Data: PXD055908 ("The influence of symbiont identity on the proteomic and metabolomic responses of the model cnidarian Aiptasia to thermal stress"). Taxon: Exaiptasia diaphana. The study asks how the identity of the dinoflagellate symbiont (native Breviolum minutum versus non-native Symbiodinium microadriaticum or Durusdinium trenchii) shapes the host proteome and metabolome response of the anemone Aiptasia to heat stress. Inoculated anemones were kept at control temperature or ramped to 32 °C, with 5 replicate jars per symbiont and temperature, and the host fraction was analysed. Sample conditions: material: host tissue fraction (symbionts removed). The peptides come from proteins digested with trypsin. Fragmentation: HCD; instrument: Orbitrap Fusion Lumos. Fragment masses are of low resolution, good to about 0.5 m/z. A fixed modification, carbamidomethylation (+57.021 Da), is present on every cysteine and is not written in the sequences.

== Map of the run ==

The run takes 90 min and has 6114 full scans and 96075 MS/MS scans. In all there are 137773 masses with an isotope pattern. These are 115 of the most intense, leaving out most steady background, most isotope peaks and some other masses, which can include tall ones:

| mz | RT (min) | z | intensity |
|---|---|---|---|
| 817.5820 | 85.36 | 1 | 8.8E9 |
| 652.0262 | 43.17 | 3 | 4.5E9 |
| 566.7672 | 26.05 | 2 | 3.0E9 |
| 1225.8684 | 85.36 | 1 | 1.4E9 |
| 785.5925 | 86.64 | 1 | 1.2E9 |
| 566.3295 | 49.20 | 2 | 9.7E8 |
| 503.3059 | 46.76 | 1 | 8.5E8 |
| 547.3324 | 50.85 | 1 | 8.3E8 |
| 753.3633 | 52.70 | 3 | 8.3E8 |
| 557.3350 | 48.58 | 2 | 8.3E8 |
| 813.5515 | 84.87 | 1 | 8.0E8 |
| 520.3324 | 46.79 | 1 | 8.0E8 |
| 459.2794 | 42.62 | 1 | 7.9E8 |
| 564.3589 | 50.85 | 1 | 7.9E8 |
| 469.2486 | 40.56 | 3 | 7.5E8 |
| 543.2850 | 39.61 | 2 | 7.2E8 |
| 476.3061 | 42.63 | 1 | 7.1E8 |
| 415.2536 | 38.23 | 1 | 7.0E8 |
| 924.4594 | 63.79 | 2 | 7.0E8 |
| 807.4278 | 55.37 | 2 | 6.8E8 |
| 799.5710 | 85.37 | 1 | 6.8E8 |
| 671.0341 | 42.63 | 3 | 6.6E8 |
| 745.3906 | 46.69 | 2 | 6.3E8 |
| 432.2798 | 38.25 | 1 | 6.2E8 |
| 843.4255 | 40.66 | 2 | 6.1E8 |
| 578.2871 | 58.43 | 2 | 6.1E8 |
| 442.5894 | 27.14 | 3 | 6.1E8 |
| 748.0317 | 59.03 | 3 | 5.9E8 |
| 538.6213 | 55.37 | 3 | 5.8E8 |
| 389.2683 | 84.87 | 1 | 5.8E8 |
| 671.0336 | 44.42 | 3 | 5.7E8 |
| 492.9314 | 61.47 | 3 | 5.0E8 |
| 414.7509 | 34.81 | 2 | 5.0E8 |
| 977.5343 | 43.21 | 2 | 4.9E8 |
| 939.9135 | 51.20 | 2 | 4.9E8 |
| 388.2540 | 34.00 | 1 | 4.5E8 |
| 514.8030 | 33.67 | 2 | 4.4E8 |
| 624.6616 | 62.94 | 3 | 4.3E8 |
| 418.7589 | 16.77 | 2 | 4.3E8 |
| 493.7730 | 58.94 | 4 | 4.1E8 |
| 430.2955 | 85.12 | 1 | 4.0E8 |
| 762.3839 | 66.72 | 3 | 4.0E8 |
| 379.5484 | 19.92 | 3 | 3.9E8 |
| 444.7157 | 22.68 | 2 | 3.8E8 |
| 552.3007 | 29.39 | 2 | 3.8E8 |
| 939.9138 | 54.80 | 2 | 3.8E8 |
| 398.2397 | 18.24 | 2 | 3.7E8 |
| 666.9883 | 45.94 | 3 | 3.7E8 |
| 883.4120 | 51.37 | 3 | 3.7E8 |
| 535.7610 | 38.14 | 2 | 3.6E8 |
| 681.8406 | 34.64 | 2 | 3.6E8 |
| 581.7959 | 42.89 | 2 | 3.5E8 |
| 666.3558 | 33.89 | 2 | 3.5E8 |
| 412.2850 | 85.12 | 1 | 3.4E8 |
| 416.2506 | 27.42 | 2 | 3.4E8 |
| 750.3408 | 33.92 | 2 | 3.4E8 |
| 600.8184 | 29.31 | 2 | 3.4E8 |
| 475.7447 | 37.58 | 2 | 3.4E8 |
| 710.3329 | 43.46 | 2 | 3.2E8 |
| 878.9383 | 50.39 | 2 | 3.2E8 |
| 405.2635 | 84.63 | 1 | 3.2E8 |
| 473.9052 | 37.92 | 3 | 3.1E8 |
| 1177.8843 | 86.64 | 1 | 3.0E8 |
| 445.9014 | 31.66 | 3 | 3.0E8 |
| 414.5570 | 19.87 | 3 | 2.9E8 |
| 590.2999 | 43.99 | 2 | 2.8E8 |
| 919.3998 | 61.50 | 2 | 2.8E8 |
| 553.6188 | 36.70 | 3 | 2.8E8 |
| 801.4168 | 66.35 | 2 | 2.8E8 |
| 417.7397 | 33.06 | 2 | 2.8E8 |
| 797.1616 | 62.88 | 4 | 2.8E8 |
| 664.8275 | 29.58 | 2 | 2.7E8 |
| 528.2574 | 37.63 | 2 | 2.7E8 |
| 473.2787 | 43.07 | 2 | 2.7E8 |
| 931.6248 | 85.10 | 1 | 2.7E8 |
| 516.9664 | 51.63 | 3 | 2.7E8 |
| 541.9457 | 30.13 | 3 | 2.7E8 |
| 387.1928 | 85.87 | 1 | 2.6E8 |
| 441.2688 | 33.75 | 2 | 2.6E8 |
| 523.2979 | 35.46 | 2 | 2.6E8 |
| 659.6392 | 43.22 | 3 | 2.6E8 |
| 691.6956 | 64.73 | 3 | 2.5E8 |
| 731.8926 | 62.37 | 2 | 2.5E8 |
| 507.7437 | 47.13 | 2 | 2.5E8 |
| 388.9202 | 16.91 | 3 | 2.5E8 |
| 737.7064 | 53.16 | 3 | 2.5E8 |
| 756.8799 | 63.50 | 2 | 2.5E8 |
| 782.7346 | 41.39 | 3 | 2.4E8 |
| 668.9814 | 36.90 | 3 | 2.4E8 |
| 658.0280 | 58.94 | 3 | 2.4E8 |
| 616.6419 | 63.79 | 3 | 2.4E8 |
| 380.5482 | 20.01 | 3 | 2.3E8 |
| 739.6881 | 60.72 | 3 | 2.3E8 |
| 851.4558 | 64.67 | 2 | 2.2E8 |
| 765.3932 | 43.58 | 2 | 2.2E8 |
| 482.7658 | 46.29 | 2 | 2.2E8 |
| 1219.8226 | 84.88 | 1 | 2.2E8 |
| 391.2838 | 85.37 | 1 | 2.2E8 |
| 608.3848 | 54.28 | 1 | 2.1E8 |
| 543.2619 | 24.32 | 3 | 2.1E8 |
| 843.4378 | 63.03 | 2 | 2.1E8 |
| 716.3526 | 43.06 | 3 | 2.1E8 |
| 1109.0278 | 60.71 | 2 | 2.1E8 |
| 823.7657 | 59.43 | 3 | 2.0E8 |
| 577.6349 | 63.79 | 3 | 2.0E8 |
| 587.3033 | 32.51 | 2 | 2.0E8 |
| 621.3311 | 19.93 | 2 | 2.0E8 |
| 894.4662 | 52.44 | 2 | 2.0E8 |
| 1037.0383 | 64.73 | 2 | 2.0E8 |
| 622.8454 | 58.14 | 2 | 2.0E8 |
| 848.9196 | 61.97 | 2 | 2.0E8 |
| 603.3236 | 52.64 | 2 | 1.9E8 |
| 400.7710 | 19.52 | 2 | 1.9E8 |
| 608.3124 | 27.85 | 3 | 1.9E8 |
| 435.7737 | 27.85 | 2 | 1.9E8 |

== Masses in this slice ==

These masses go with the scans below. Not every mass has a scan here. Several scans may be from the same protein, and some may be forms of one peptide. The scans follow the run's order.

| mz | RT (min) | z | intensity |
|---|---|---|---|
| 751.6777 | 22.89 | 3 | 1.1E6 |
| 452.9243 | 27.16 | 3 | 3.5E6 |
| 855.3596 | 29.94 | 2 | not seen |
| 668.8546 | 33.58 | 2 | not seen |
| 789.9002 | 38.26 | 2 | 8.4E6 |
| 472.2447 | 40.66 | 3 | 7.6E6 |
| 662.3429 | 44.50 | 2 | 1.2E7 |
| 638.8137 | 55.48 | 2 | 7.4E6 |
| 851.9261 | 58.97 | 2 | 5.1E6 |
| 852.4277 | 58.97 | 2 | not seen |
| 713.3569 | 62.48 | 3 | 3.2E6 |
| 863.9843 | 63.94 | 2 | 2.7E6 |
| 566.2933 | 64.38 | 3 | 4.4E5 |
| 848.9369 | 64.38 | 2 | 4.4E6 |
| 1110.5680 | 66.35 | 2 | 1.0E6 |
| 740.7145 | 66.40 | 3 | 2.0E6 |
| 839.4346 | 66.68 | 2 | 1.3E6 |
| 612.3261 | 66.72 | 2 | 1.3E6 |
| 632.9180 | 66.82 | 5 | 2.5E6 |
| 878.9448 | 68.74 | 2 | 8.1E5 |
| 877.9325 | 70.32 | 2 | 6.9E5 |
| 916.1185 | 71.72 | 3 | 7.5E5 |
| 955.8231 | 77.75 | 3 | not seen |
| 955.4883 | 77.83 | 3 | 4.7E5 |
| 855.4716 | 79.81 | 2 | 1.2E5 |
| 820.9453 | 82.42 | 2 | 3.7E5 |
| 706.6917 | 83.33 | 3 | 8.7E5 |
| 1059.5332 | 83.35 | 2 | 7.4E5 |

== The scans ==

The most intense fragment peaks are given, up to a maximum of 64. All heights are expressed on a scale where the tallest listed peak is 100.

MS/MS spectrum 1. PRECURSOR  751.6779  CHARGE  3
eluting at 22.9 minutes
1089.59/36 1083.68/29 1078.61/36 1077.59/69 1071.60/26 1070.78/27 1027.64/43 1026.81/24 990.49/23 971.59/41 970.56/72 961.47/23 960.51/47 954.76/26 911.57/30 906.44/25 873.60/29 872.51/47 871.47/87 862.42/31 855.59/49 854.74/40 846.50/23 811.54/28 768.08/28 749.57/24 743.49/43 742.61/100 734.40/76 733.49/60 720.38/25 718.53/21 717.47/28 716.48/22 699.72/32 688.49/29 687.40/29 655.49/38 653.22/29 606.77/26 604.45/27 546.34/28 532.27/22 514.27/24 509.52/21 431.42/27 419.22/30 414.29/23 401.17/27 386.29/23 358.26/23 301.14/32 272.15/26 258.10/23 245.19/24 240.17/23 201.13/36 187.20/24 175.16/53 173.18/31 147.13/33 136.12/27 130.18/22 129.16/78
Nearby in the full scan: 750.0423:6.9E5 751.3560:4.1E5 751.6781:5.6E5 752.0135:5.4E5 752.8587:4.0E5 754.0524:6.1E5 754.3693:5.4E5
Peptide candidates:
1. LSGSSLSSDDNLSQNSDDKQR (prob. 99%)
From: PH domain-containing protein (A0A913XK91)
Fragment matches: a_2 173.18, y_1 175.16, b_2 201.13, b_3-H2O 240.17, b_3 258.10, y_3-NH3 or b_5-H2O 414.29, y_3 431.42, b_11^2+ 532.27, y_4 546.34, y_11^2+ 653.22, b_14-H2O^2+ 687.40, y_13^2+ 768.08, y_14^2+ 811.54, b_17^2+ or y_15^2+ 854.74, y_7 862.42, y_16^2+ 911.57, y_8 990.49, y_20^2+ 1070.78, y_9 1077.59, y_9 M+1 1078.61

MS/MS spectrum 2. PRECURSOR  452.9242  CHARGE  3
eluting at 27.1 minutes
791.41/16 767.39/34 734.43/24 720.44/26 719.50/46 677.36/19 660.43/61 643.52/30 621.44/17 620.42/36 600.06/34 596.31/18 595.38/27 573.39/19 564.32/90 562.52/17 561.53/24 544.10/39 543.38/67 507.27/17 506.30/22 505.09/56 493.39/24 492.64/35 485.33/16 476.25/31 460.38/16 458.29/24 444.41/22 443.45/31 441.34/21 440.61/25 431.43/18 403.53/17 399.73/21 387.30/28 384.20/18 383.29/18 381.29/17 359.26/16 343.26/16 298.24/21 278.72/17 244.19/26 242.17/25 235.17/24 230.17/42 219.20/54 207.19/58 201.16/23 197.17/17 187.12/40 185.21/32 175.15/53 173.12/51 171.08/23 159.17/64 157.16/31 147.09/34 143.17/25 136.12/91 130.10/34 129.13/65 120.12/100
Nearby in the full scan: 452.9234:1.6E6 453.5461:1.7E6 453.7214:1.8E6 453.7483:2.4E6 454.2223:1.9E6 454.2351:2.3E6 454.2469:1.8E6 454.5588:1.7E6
Peptide candidates:
1. ASITVSLEPQRR (prob. 99%)
From: Transglutaminase C-terminal domain-containing protein (A0A913YVA0)
Fragment matches: y_1-H2O 157.16, b_2 159.17, y_1 175.15, a_3 244.19, y_4^2+ 278.72, y_5^2+ 343.26, y_6^2+ 399.73, y_7^2+ 443.45, y_8^2+ 492.64, y_9^2+ 543.38, y_10^2+ 600.06, y_11^2+ 643.52

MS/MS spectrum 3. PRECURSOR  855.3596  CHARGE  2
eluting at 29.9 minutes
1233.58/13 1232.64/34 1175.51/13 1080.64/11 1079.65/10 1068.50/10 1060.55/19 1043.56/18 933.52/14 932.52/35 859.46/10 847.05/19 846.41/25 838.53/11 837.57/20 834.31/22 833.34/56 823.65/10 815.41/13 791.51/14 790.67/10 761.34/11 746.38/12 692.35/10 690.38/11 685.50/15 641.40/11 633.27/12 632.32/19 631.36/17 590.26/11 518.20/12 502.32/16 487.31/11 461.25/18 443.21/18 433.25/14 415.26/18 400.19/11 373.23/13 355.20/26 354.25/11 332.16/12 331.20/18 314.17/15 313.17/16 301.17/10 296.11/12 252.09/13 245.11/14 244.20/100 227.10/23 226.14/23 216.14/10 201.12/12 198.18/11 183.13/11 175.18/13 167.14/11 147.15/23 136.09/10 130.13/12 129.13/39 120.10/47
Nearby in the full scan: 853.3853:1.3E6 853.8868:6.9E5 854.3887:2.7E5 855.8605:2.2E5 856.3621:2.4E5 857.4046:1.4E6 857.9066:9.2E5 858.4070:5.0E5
Peptide candidates:
1. QDSFGDQVSDEEEPK (prob. 99%)
From: Reticulocalbin-3 (A0A913X7A7)
Fragment matches: imm(F) 120.10, y_1-H2O 129.13, y_1 147.15, a_2 216.14, b_2-H2O 226.14, y_2 or b_2 244.20, b_3-H2O 313.17, b_3 331.20, y_3 373.23, b_4-NH3 461.25, y_4 502.32, b_5-NH3 518.20, y_5 631.36, b_6-H2O 632.32, y_12^2+ 690.38, y_6 746.38, b_7-NH3 761.34, y_14^2+ 791.51, y_7-H2O 815.41, y_7 833.34, y_7 M+1 834.31, precursor-H2O^2+ 846.41, b_8-H2O 859.46, y_8 932.52, y_8 M+1 933.52, y_9-NH3 1043.56, y_9 1060.55, y_10 1175.51, y_11 1232.64, y_11 M+1 1233.58

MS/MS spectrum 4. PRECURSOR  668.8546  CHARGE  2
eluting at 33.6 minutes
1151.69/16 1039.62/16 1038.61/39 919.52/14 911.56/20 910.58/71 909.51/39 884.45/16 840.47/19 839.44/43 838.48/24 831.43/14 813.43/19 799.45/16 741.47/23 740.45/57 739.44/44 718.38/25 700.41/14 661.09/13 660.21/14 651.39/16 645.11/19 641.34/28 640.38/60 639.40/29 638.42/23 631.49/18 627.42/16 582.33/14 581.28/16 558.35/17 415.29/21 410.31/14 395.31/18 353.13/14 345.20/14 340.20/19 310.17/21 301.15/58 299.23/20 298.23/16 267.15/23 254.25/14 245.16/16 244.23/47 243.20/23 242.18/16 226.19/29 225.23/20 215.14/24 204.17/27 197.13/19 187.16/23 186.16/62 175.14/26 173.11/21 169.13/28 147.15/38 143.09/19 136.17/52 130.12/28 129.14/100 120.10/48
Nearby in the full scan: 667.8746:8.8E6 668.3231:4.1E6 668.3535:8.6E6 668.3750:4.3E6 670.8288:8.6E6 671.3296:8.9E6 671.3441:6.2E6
Peptide candidates:
1. GQLQAVTGGYSVR selected as M+1 (prob. 98%)
From: Carboxylic ester hydrolase (A0A913X6Z6)
Fragment matches: imm(Y) 136.17, b_2-NH3 169.13, y_1 175.14, b_2 186.16, b_3 299.23, b_4-NH3 410.31, y_5 581.28, y_6 638.42, y_7 739.44, y_8 838.48, y_9 909.51

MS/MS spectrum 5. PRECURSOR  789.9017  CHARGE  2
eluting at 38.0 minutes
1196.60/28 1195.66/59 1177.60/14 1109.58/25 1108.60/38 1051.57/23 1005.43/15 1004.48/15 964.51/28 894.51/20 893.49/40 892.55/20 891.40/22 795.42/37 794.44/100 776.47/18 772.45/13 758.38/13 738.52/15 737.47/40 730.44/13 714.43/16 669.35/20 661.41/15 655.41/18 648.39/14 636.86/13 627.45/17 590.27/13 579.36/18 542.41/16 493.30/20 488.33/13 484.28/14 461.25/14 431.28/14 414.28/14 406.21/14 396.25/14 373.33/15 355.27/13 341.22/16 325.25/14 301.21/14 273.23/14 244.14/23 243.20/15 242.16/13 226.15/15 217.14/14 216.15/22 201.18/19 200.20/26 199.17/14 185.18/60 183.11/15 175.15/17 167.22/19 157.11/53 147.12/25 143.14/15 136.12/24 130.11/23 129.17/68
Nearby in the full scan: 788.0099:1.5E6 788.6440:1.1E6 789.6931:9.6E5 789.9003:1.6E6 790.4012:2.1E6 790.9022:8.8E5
Peptide candidates:
1. AIAQSGSAVGPFSCVK (prob. 99%)
From: Carboxylic ester hydrolase (A0A913X6Z6)
Fragment matches: y_1-H2O 129.17, y_1 147.12, a_2 157.11, b_2-H2O 167.22, b_2 185.18, y_3 406.21, y_4 493.30, b_8-NH3 669.35, y_6 737.47, y_6 M+1 738.52, y_7-H2O 776.47, y_7 794.44, y_7 M+1 795.42, y_8 893.49, y_8 M+1 894.51, y_9 964.51, y_10 1051.57, y_11 1108.60, y_11 M+1 1109.58, y_12-H2O 1177.60, y_12 1195.66, y_12 M+1 1196.60

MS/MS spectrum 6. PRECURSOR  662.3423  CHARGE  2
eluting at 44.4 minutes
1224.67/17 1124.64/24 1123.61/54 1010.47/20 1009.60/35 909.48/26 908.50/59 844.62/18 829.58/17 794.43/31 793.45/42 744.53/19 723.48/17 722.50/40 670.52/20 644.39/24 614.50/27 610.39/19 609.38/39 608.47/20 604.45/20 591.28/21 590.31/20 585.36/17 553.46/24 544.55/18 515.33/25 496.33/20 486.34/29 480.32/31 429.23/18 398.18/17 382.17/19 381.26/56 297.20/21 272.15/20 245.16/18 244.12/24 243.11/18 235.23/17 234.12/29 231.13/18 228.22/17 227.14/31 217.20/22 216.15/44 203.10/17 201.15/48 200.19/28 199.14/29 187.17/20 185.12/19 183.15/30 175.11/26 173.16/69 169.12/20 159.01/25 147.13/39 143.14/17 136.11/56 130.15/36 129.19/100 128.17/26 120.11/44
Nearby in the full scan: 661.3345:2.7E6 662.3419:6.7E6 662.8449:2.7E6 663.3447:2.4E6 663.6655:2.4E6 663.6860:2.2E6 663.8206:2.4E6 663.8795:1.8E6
Peptide candidates:
1. VTNTDALEVFSK (prob. 99%)
From: Carboxylic ester hydrolase (A0A913X6Z6)
Fragment matches: imm(F) 120.11, y_1-H2O 129.19, y_1 147.13, a_2 173.16, b_2-H2O 183.15, b_2 201.15, y_2-H2O 216.15, y_2 234.12, b_3-H2O 297.20, y_3 381.26, y_3 M+1 382.17, b_4-H2O 398.18, y_4 480.32, b_6-NH3 585.36, y_5 609.38, y_5 M+1 610.39, y_6 722.50, y_6 M+1 723.48, y_7 793.45, y_8 908.50, y_8 M+1 909.48, y_9 1009.60, y_9 M+1 1010.47, y_10 1123.61, y_10 M+1 1124.64, y_11 1224.67

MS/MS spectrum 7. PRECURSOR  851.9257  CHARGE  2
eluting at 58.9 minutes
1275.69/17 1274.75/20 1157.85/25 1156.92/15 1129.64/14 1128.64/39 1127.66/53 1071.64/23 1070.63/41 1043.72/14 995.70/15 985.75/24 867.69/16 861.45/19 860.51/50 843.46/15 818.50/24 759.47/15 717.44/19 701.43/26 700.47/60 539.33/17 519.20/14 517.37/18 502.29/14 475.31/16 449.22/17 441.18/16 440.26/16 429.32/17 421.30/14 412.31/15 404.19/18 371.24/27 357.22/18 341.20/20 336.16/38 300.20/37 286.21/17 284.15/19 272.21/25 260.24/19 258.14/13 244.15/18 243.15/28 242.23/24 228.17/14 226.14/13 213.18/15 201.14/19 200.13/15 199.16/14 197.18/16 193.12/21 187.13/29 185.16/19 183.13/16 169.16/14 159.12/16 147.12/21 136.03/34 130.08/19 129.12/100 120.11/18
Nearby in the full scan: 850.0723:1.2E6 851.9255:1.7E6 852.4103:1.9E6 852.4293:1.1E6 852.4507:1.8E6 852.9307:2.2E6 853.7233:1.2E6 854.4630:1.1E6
Peptide candidates:
1. DALEFGPICPQTNLK (prob. 99%)
From: a variant or close relative of Carboxylic ester hydrolase (A0A913X6Z6)
Fragment matches: imm(F) 120.11, y_1-H2O 129.12, y_1 147.12, a_2 159.12, b_2-H2O 169.16, b_2 187.13, y_2-H2O 242.23, y_2 260.24, a_3 272.21, b_3 300.20, b_4 429.32, y_4 475.31, y_6 700.47, y_6 M+1 701.43, y_7 860.51, y_7 M+1 861.45, y_9 1070.63, y_9 M+1 1071.64, y_10 1127.66, y_10 M+1 1128.64, y_11 1274.75, y_11 M+1 1275.69

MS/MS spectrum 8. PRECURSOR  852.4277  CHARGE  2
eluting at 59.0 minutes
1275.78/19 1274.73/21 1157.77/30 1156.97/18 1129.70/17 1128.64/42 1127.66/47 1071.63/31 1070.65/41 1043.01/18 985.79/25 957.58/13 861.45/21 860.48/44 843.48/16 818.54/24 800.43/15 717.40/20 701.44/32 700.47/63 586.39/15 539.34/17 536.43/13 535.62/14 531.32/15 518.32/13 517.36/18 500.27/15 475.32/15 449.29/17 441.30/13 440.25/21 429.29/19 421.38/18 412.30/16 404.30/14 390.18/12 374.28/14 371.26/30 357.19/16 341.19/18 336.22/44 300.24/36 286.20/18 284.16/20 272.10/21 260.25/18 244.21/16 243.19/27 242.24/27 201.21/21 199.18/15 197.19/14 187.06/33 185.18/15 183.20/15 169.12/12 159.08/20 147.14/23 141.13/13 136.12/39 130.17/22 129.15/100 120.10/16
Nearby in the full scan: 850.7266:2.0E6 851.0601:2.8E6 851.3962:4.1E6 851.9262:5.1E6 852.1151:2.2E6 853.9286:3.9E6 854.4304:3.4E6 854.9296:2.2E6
Peptide candidates:
1. DALEFGPICPQTNLK selected as M+1 (prob. 99%)
From: a variant or close relative of Carboxylic ester hydrolase (A0A913X6Z6)
Fragment matches: imm(F) 120.10, y_1-H2O 129.15, y_1 147.14, a_2 159.08, b_2-H2O 169.12, b_2 187.06, y_2-H2O 242.24, y_2 260.25, b_3 300.24, y_3 374.28, b_4 429.29, y_4 475.32, y_5-NH3 586.39, y_6 700.47, y_6 M+1 701.44, y_7 860.48, y_7 M+1 861.45, y_9 1070.65, y_9 M+1 1071.63, y_10 1127.66, y_10 M+1 1128.64, y_11 1274.73, y_11 M+1 1275.78

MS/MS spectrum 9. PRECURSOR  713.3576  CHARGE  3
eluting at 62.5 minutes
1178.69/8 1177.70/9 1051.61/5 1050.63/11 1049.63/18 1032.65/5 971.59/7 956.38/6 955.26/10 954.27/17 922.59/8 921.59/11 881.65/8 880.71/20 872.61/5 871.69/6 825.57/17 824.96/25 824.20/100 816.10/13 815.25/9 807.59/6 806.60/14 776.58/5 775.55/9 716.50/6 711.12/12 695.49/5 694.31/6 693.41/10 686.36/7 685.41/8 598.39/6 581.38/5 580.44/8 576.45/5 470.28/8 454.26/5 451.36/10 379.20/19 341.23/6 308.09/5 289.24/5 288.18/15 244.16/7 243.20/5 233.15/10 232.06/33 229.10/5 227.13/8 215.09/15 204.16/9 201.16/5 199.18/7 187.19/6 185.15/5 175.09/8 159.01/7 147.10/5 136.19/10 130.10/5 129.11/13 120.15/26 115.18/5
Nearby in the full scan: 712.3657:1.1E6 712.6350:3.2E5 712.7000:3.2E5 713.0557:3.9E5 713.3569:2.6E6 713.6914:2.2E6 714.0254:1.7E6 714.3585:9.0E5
Peptide candidates:
1. ACFLPENEKQDLLEYLR (prob. 99%)
From: Adenosine deaminase (A0A913XGH6)
Fragment matches: imm(F) 120.15, imm(Y) 136.19, y_1 175.09, a_2 204.16, b_2 232.06, y_2 288.18, b_3 379.20, y_3 451.36, y_5 693.41, y_5 M+1 694.31, y_11^2+ 711.12, y_12^2+ 775.55, y_6 806.60, y_6 M+1 807.59, y_13^2+ 824.20, y_14-H2O^2+ 871.69, y_14^2+ 880.71, y_7 921.59, y_7 M+1 922.59, y_15^2+ 954.27, y_8 1049.63, y_8 M+1 1050.63, y_9 1177.70, y_9 M+1 1178.69

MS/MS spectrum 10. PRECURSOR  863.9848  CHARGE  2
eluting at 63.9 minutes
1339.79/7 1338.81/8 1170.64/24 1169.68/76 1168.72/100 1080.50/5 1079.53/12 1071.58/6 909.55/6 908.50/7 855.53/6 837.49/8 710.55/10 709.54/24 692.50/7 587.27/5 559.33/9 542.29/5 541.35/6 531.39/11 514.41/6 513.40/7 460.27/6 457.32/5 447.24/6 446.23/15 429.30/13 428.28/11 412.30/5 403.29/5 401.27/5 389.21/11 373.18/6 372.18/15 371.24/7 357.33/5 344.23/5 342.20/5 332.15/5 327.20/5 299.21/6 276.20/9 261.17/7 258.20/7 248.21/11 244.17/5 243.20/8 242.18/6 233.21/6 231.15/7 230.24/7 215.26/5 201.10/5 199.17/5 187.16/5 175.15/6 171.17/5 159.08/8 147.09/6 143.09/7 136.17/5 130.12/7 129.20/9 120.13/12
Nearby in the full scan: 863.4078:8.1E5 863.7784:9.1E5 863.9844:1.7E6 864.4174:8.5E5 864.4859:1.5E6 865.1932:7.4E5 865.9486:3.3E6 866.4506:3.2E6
Peptide candidates:
1. QFLGIPYAQPPVGALR (prob. 98%)
From: Carboxylic ester hydrolase (A0A913X6Z6)
Fragment matches: imm(F) 120.13, imm(Y) 136.17, y_1 175.15, a_2 248.21, b_2-H2O 258.20, b_2 276.20, y_3-NH3 342.20, b_3-H2O 371.24, b_3-NH3 372.18, b_3 389.21, b_4-H2O 428.28, b_4-NH3 429.30, b_4 446.23, b_4 M+1 447.24, a_5 531.39, b_5-H2O 541.35, b_5 559.33, y_7-NH3 692.50, y_7 709.54, y_7 M+1 710.55, y_8 837.49, y_9 908.50, y_10 1071.58, y_11 1168.72, y_11 M+1 1169.68, y_13 1338.81, y_13 M+1 1339.79

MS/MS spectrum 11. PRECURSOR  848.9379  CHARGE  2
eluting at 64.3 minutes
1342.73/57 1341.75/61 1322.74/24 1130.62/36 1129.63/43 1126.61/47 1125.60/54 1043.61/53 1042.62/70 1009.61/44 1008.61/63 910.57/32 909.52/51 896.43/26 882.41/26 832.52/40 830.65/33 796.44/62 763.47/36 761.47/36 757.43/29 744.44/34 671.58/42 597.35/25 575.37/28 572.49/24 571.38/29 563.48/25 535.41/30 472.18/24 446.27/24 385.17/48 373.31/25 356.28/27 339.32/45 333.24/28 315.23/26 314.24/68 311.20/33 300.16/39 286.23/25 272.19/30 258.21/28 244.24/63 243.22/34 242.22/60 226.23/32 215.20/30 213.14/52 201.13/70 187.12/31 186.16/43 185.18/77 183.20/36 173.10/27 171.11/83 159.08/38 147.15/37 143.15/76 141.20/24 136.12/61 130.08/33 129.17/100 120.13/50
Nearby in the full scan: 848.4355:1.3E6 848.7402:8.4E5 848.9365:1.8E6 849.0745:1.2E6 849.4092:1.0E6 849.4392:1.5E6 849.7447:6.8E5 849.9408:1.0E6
Peptide candidates:
1. AVANPDSPIAWELWK (prob. 99%)
From: Reticulocalbin-3 (A0A913X7A7)
Fragment matches: y_1-H2O 129.17, a_2 143.15, y_1 147.15, imm(W) 159.08, b_2 171.11, b_3 242.22, y_2 333.24, b_4 356.28, y_3 446.27, y_4 575.37, y_11^2+ 671.58, y_5 761.47, y_6 832.52, y_8 1042.62, y_8 M+1 1043.61, y_9 1129.63, y_9 M+1 1130.62, y_11 1341.75, y_11 M+1 1342.73

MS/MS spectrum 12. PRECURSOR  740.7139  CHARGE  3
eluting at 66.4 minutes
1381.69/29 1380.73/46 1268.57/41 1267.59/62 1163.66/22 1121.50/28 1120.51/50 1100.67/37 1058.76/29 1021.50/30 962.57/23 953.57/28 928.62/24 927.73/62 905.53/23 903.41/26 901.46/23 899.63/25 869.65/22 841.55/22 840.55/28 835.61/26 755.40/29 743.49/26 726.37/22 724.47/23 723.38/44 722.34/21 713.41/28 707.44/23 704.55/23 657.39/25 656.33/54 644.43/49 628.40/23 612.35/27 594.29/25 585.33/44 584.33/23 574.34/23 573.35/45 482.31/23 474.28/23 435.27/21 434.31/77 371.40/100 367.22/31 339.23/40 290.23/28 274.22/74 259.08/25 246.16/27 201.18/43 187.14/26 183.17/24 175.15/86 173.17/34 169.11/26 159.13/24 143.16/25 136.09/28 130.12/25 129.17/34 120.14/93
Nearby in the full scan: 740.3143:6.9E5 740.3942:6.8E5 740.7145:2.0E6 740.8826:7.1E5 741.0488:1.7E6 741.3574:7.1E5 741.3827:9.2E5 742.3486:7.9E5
Peptide candidates:
1. [Gln->pyro-Glu]-QAAIDEGTDHVFLVPAVVEAR (prob. 99%)
From: Carboxylic ester hydrolase (A0A913X6Z6)
Fragment matches: imm(F) 120.14, y_1 175.15, b_2 183.17, y_2 246.16, a_4 339.23, b_4 367.22, y_7^2+ 371.40, y_4 474.28, b_5 482.31, y_5 573.35, b_6-NH3 594.29, y_6 644.43, y_18^3+ 656.33, y_13^2+ 726.37, y_8 840.55, y_17^2+ 927.73, y_9 953.57, b_10 1021.50, y_10 1100.67, b_11 1120.51, b_11 M+1 1121.50, b_12 1267.59, b_12 M+1 1268.57, b_13 1380.73, b_13 M+1 1381.69

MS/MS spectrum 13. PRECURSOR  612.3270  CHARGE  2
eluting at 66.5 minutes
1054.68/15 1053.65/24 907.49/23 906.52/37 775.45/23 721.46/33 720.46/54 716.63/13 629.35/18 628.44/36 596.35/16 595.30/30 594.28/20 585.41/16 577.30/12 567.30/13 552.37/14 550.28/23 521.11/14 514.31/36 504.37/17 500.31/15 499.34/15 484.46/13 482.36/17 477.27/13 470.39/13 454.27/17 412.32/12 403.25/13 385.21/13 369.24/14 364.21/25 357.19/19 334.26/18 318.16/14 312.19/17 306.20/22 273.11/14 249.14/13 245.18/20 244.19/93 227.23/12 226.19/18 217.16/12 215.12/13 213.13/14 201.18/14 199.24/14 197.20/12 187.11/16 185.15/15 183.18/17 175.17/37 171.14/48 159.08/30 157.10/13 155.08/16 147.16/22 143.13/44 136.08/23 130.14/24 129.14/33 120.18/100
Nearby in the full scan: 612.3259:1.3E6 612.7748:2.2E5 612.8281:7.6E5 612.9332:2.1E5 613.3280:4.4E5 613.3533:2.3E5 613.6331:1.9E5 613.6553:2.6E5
Peptide candidates:
1. VAFWSEFIPK (prob. 99%)
From: Carboxylic ester hydrolase (A0A913X6Z6)
Fragment matches: imm(F) 120.18, y_1-H2O 129.14, a_2 143.13, y_1 147.16, imm(W) 159.08, b_2 171.14, y_2-H2O 226.19, y_2 244.19, b_3 318.16, y_3 357.19, y_4 or b_4 504.37, y_6 720.46, y_6 M+1 721.46, y_7 906.52, y_7 M+1 907.49, y_8 1053.65, y_8 M+1 1054.68

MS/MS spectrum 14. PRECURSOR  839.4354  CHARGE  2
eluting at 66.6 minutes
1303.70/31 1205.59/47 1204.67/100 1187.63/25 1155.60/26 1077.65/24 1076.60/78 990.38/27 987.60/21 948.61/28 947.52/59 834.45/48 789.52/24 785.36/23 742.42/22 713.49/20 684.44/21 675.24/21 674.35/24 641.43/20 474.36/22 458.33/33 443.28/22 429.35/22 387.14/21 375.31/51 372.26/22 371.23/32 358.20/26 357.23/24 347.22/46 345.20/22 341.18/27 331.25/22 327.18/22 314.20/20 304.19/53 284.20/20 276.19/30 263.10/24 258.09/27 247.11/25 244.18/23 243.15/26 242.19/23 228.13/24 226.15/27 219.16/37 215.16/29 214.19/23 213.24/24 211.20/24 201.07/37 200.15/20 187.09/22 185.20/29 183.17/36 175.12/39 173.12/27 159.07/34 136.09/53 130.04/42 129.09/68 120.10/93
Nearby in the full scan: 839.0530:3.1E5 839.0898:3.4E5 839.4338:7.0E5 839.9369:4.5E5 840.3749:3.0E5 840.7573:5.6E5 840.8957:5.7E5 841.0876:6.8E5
Peptide candidates:
1. VFGAVQELCSELGIR (prob. 99%)
From: PH domain-containing protein (A0A913XK91)
Fragment matches: imm(F) 120.10, y_1 175.12, a_2 219.16, b_2 247.11, a_3 276.19, b_3 304.19, y_3-H2O 327.18, y_3 345.20, a_4 347.22, b_4-H2O 357.23, b_4 375.31, y_4 458.33, b_5 or y_8^2+ 474.36, y_6 674.35, b_7-H2O 713.49, y_7 834.45, y_8 947.52, y_8 M+1 948.61, y_9 1076.60, y_9 M+1 1077.65, y_10-NH3 1187.63, y_10 1204.67, y_10 M+1 1205.59, y_11 1303.70

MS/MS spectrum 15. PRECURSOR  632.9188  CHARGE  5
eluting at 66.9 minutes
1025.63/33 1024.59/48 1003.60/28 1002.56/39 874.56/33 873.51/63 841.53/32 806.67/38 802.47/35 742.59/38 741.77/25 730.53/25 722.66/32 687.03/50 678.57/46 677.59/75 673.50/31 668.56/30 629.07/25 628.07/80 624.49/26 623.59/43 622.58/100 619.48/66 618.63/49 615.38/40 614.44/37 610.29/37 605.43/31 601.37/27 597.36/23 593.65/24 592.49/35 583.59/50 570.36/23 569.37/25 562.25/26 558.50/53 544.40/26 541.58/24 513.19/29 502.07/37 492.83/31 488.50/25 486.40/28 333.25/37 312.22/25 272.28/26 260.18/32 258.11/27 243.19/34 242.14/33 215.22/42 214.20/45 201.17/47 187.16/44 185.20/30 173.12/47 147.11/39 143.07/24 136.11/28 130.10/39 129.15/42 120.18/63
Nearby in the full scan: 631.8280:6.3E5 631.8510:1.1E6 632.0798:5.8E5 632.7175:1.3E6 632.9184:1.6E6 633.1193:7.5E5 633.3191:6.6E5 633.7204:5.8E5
Peptide candidates: no peptide assigned

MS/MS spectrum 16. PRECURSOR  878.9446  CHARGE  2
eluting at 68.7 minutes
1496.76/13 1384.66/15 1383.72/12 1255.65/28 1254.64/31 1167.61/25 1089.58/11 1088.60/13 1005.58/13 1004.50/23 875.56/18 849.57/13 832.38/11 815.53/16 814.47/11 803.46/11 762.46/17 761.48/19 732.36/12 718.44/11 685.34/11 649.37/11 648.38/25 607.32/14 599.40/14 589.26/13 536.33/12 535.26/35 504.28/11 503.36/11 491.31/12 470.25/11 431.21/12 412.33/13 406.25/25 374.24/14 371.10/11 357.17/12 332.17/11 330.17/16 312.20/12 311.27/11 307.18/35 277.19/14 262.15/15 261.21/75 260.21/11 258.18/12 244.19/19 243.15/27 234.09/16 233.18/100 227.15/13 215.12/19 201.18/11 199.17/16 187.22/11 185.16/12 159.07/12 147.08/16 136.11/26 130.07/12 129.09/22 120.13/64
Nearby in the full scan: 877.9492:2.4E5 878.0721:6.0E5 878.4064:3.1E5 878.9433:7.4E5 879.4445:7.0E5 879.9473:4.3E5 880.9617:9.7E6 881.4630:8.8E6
Peptide candidates:
1. FILESYENLLEVCK (prob. 99%)
From: B box-type domain-containing protein (A0A913Y015)
Fragment matches: y_1-H2O 129.09, imm(Y) 136.11, y_1 147.08, a_2 233.18, b_2-H2O 243.15, b_2 261.21, y_2 307.18, b_3 374.24, y_3 406.25, b_4 503.36, y_4 535.26, y_4 M+1 536.33, y_5 648.38, y_5 M+1 649.37, y_6 761.48, y_7 875.56, y_8 1004.50, y_8 M+1 1005.58, y_9 1167.61, y_10 1254.64, y_10 M+1 1255.65, y_11 1383.72, y_12 1496.76

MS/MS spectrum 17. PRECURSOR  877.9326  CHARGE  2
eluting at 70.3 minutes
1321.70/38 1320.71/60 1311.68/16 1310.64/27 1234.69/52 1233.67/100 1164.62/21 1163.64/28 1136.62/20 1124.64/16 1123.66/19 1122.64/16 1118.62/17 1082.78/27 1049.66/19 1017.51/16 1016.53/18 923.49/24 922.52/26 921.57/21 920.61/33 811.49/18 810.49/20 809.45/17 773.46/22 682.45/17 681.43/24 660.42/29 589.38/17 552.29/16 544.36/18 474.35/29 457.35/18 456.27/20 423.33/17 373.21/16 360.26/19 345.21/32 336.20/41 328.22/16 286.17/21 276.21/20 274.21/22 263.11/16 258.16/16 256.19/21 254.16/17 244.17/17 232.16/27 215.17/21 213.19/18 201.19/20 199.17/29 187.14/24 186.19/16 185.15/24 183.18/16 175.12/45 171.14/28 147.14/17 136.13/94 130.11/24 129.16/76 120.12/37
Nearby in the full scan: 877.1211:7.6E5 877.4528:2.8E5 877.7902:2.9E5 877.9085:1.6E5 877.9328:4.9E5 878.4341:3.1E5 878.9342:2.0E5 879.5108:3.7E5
Peptide candidates:
1. DGYVSPSEFIADSLVR (prob. 99%)
From: Reticulocalbin-3 (A0A913X7A7)
Fragment matches: imm(F) 120.12, imm(Y) 136.13, y_1 175.12, y_2-H2O 256.19, y_2 274.21, b_3 336.20, y_4 474.35, y_5 589.38, y_6 660.42, y_7 773.46, y_8 920.61, y_8 M+1 921.57, y_9 1049.66, y_10-H2O 1118.62, y_10 1136.62, y_11 1233.67, y_11 M+1 1234.69, y_12 1320.71, y_12 M+1 1321.70

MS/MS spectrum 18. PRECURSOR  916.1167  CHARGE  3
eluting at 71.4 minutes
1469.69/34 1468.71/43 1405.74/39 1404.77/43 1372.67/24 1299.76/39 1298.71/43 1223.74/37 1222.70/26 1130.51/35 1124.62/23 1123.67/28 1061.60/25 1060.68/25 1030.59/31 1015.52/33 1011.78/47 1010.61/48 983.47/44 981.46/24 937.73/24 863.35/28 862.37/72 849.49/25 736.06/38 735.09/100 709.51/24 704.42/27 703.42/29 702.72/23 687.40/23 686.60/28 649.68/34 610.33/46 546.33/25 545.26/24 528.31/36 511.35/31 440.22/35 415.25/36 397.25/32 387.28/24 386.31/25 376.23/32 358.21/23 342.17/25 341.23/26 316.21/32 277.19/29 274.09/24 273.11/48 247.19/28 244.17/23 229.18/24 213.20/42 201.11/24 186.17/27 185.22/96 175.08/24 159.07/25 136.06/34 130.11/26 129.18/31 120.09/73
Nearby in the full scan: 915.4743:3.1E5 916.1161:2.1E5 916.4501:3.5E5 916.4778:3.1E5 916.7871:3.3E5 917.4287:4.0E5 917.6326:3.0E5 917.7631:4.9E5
Peptide candidates:
1. LVEDAVVFEYLPHDDLNNLDM[Oxidation]LR (prob. 90%)
From: a variant or close relative of Carboxylic ester hydrolase (A0A913X6Z6)
Fragment matches: imm(F) 120.09, imm(Y) 136.06, y_1 175.08, a_2 185.22, b_2 213.20, b_4^2+ 229.18, b_5 528.31, y_11^2+ 686.60, y_12^2+ 735.09, y_15^2+ 937.73, y_17^2+ 1060.68, y_12 1468.71, y_12 M+1 1469.69

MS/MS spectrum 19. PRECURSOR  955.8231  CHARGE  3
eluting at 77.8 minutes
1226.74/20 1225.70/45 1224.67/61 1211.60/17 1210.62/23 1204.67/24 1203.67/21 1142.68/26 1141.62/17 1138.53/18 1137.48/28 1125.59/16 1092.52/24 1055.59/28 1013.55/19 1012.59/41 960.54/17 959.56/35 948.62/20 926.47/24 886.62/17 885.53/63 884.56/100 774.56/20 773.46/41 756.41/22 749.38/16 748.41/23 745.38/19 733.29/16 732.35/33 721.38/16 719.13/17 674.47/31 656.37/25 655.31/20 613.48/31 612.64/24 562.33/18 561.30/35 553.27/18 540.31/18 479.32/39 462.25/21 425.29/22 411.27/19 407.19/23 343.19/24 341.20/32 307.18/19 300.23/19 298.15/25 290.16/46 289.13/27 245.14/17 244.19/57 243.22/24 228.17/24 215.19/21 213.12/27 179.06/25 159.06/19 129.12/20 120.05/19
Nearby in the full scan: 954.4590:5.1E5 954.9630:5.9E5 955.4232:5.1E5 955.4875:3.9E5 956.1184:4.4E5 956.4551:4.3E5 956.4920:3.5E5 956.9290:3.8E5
Peptide candidates:
1. ELVQSLLDNLSESPDPDQPIIVEASR selected as M+1 (prob. 90%)
From: Nitric oxide synthase (A0A913YXN5)
Fragment matches: a_2 215.19, b_2 243.22, y_2-H2O 244.19, y_4 462.25, b_5-NH3 540.31, y_5 561.30, y_6-H2O 656.37, y_6 674.47, y_13^2+ 719.13, y_8 884.56, y_8 M+1 885.53, y_9 or b_9 1012.59, b_10 1125.59, y_11 1224.67, y_11 M+1 1225.70

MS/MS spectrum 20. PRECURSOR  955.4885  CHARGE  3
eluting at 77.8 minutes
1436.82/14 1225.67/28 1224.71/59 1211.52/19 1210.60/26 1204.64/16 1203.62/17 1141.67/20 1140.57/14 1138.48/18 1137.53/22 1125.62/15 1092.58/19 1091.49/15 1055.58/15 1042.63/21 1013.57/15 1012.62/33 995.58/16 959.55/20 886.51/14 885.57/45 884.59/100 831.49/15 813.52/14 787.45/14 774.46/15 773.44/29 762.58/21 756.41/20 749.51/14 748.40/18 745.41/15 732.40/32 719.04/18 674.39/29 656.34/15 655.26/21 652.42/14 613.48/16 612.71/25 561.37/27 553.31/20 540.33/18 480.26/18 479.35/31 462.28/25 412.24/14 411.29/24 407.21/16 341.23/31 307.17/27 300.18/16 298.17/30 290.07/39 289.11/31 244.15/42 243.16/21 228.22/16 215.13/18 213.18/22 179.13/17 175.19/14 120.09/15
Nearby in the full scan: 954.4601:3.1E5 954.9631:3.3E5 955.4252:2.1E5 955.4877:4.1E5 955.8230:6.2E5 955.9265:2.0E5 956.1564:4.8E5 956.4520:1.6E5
Peptide candidates:
1. ELVQSLLDNLSESPDPDQPIIVEASR (prob. 90%)
From: Nitric oxide synthase (A0A913YXN5)
Fragment matches: y_1 175.19, a_2 215.13, b_2 243.16, y_2-H2O 244.15, y_4 462.28, b_5-NH3 540.33, y_5 561.37, b_6-H2O 652.42, y_6 674.39, y_13^2+ 719.04, y_14^2+ 762.58, y_7 787.45, y_8 884.59, y_8 M+1 885.57, b_9-NH3 or y_9-NH3 995.58, y_9 or b_9 1012.62, b_10 1125.62, y_11 1224.71, y_11 M+1 1225.67, y_13 1436.82

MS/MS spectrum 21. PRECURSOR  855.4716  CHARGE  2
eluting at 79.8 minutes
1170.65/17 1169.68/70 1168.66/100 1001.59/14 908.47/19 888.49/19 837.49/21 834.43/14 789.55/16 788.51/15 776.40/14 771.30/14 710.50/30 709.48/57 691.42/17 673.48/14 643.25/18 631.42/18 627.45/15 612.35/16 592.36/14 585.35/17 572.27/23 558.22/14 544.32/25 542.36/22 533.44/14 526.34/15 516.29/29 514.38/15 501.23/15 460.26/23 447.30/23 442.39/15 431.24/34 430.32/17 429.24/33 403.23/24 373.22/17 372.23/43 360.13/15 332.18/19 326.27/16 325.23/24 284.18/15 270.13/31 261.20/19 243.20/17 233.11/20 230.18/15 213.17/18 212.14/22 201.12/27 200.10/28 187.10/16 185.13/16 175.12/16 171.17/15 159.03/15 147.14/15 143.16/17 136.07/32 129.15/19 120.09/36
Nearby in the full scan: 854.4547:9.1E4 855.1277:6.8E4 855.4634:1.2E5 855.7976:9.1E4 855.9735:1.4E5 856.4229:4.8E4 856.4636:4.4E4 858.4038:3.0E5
Compared with scan 10, the neutral mass is about 17.03 Da lighter. Shared peaks include scan 10's y_1, y_7, y_8, y_9 and y_11. Shifted by that mass: scan 10's b_3 to 372.23, b_4 to 429.24, b_5 to 542.36.
Peptide candidates:
1. [Gln->pyro-Glu]-QFLGIPYAQPPVGALR (prob. 99%)
From: Carboxylic ester hydrolase (A0A913X6Z6)
Fragment matches: imm(F) 120.09, imm(Y) 136.07, y_1 175.12, y_2-H2O 270.13, b_3 372.23, b_4 429.24, a_5 514.38, b_5 542.36, y_6 612.35, y_7-H2O 691.42, y_7 709.48, y_7 M+1 710.50, y_8 837.49, y_9 908.47, b_9 1001.59, y_11 1168.66, y_11 M+1 1169.68

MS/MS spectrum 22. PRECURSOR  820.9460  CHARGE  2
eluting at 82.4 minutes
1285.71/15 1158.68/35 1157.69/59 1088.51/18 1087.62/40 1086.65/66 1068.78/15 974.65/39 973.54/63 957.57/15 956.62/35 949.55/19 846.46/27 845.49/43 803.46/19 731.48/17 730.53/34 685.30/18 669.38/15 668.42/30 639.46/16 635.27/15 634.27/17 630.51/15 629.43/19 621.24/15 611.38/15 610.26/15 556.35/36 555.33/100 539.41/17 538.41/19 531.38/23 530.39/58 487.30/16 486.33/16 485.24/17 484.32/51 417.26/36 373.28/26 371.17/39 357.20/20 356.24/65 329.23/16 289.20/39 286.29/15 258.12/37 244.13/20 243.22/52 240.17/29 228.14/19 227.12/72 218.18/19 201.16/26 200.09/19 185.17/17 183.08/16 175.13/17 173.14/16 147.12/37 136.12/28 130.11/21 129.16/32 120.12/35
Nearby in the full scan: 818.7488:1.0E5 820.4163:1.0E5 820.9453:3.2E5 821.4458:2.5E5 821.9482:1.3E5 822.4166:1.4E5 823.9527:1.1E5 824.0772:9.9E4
Peptide candidates:
1. [Acetyl]-ALEQALQDTVLQAAK (prob. 99%)
From: Thioredoxin domain-containing protein 9 (A0A913WY20)
Fragment matches: y_1-H2O 129.16, y_1 147.12, y_2-H2O 200.09, y_2-NH3 201.16, y_2 218.18, b_2 227.12, y_3 289.20, b_3 356.24, b_3 M+1 357.20, y_4 417.26, b_4 484.32, b_4 M+1 485.24, y_5 530.39, y_5 M+1 531.38, b_5-NH3 538.41, b_5 555.33, b_5 M+1 556.35, y_6 629.43, b_6 668.42, b_6 M+1 669.38, y_7 730.53, y_7 M+1 731.48, y_8 845.49, y_8 M+1 846.46, y_9 973.54, y_9 M+1 974.65, y_10 1086.65, y_10 M+1 1087.62, y_11 1157.69, y_11 M+1 1158.68, y_12 1285.71

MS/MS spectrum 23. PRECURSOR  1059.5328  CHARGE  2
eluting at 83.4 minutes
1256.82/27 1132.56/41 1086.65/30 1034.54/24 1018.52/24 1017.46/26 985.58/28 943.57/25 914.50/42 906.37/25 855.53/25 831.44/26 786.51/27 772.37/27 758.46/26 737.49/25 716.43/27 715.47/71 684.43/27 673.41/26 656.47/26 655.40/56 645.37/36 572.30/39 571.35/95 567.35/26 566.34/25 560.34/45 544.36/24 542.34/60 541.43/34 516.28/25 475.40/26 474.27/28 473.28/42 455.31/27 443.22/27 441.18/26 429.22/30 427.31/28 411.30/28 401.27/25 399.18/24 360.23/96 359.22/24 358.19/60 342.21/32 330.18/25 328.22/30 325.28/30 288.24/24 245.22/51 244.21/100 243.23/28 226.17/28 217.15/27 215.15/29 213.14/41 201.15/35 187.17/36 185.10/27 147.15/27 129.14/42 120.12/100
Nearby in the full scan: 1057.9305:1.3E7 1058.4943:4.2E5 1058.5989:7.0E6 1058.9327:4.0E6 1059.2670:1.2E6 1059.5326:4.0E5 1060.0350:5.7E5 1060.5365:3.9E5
Peptide candidates:
1. DPFLSIVTIDGEFLPDDPK (prob. 99%)
From: Carboxylic ester hydrolase (A0A913X6Z6)
Fragment matches: imm(F) 120.12, y_1-H2O 129.14, y_1 147.15, a_2 185.10, b_2 213.14, y_2-H2O 226.17, y_2 244.21, b_3-H2O 342.21, y_3 359.22, b_3 360.23, b_4-H2O 455.31, b_4 473.28, y_4 474.27, b_5-H2O 542.34, b_5 560.34, y_5 571.35, y_5 M+1 572.30, a_6 645.37, b_6-H2O 655.40, b_6-H2O M+1 656.47, b_6 673.41, y_6 684.43, b_7 772.37, y_7 831.44, b_8-H2O 855.53, y_8-NH3 943.57, y_9 1017.46, y_10 1132.56

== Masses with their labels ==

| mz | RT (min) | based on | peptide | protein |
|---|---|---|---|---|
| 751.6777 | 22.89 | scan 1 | LSGSSLSSDDNLSQNSDDKQR | PH domain-containing protein (A0A913XK91) |
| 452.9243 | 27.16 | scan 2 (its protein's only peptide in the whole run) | ASITVSLEPQRR | Transglutaminase C-terminal domain-containing protein (A0A913YVA0) (rests on one peptide) |
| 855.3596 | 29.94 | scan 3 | QDSFGDQVSDEEEPK | Reticulocalbin-3 (A0A913X7A7) |
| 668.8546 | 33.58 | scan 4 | GQLQAVTGGYSVR selected as M+1 | Carboxylic ester hydrolase (A0A913X6Z6) |
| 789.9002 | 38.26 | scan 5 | AIAQSGSAVGPFSCVK | Carboxylic ester hydrolase (A0A913X6Z6) |
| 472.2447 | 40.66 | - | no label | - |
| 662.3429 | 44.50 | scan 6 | VTNTDALEVFSK | Carboxylic ester hydrolase (A0A913X6Z6) |
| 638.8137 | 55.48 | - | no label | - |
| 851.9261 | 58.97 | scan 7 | DALEFGPICPQTNLK | a variant or close relative of Carboxylic ester hydrolase (A0A913X6Z6) |
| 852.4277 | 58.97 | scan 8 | DALEFGPICPQTNLK selected as M+1 | a variant or close relative of Carboxylic ester hydrolase (A0A913X6Z6) |
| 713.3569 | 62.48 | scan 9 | ACFLPENEKQDLLEYLR | Adenosine deaminase (A0A913XGH6) |
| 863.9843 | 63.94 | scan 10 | QFLGIPYAQPPVGALR | Carboxylic ester hydrolase (A0A913X6Z6) |
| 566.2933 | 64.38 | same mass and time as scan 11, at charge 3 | AVANPDSPIAWELWK | Reticulocalbin-3 (A0A913X7A7) |
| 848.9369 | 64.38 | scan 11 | AVANPDSPIAWELWK | Reticulocalbin-3 (A0A913X7A7) |
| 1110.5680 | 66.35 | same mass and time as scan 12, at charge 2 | [Gln->pyro-Glu]-QAAIDEGTDHVFLVPAVVEAR | Carboxylic ester hydrolase (A0A913X6Z6) |
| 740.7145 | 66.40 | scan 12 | [Gln->pyro-Glu]-QAAIDEGTDHVFLVPAVVEAR | Carboxylic ester hydrolase (A0A913X6Z6) |
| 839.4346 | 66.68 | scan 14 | VFGAVQELCSELGIR | PH domain-containing protein (A0A913XK91) |
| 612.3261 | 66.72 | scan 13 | VAFWSEFIPK | Carboxylic ester hydrolase (A0A913X6Z6) |
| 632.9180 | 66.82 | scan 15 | no label | - |
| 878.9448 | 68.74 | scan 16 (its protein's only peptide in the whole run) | FILESYENLLEVCK | B box-type domain-containing protein (A0A913Y015) (rests on one peptide) |
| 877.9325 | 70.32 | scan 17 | DGYVSPSEFIADSLVR | Reticulocalbin-3 (A0A913X7A7) |
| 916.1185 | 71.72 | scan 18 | LVEDAVVFEYLPHDDLNNLDM[Oxidation]LR | a variant or close relative of Carboxylic ester hydrolase (A0A913X6Z6) |
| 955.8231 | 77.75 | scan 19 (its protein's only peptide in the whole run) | ELVQSLLDNLSESPDPDQPIIVEASR selected as M+1 | Nitric oxide synthase (A0A913YXN5) (rests on one peptide) |
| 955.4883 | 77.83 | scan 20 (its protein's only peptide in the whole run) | ELVQSLLDNLSESPDPDQPIIVEASR | Nitric oxide synthase (A0A913YXN5) (rests on one peptide) |
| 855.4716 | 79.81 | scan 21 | [Gln->pyro-Glu]-QFLGIPYAQPPVGALR | Carboxylic ester hydrolase (A0A913X6Z6) |
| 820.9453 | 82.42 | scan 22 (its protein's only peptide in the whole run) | [Acetyl]-ALEQALQDTVLQAAK | Thioredoxin domain-containing protein 9 (A0A913WY20) (rests on one peptide) |
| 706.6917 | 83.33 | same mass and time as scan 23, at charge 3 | DPFLSIVTIDGEFLPDDPK | Carboxylic ester hydrolase (A0A913X6Z6) |
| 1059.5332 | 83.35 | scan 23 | DPFLSIVTIDGEFLPDDPK | Carboxylic ester hydrolase (A0A913X6Z6) |

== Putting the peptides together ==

- Scans 1 and 14: 2 peptides of PH domain-containing protein (A0A913XK91). These scans cover residues 111-125 and 155-175 of its 675 residues.
- Scans 3, 11 and 17: 3 peptides of Reticulocalbin-3 (A0A913X7A7). These scans cover residues 137-166 and 219-234 of its 331 residues.
- Scans 4, 5, 6, 7, 8, 10, 12, 13, 18, 21 and 23: 9 peptides of Carboxylic ester hydrolase (A0A913X6Z6) or of its close relatives.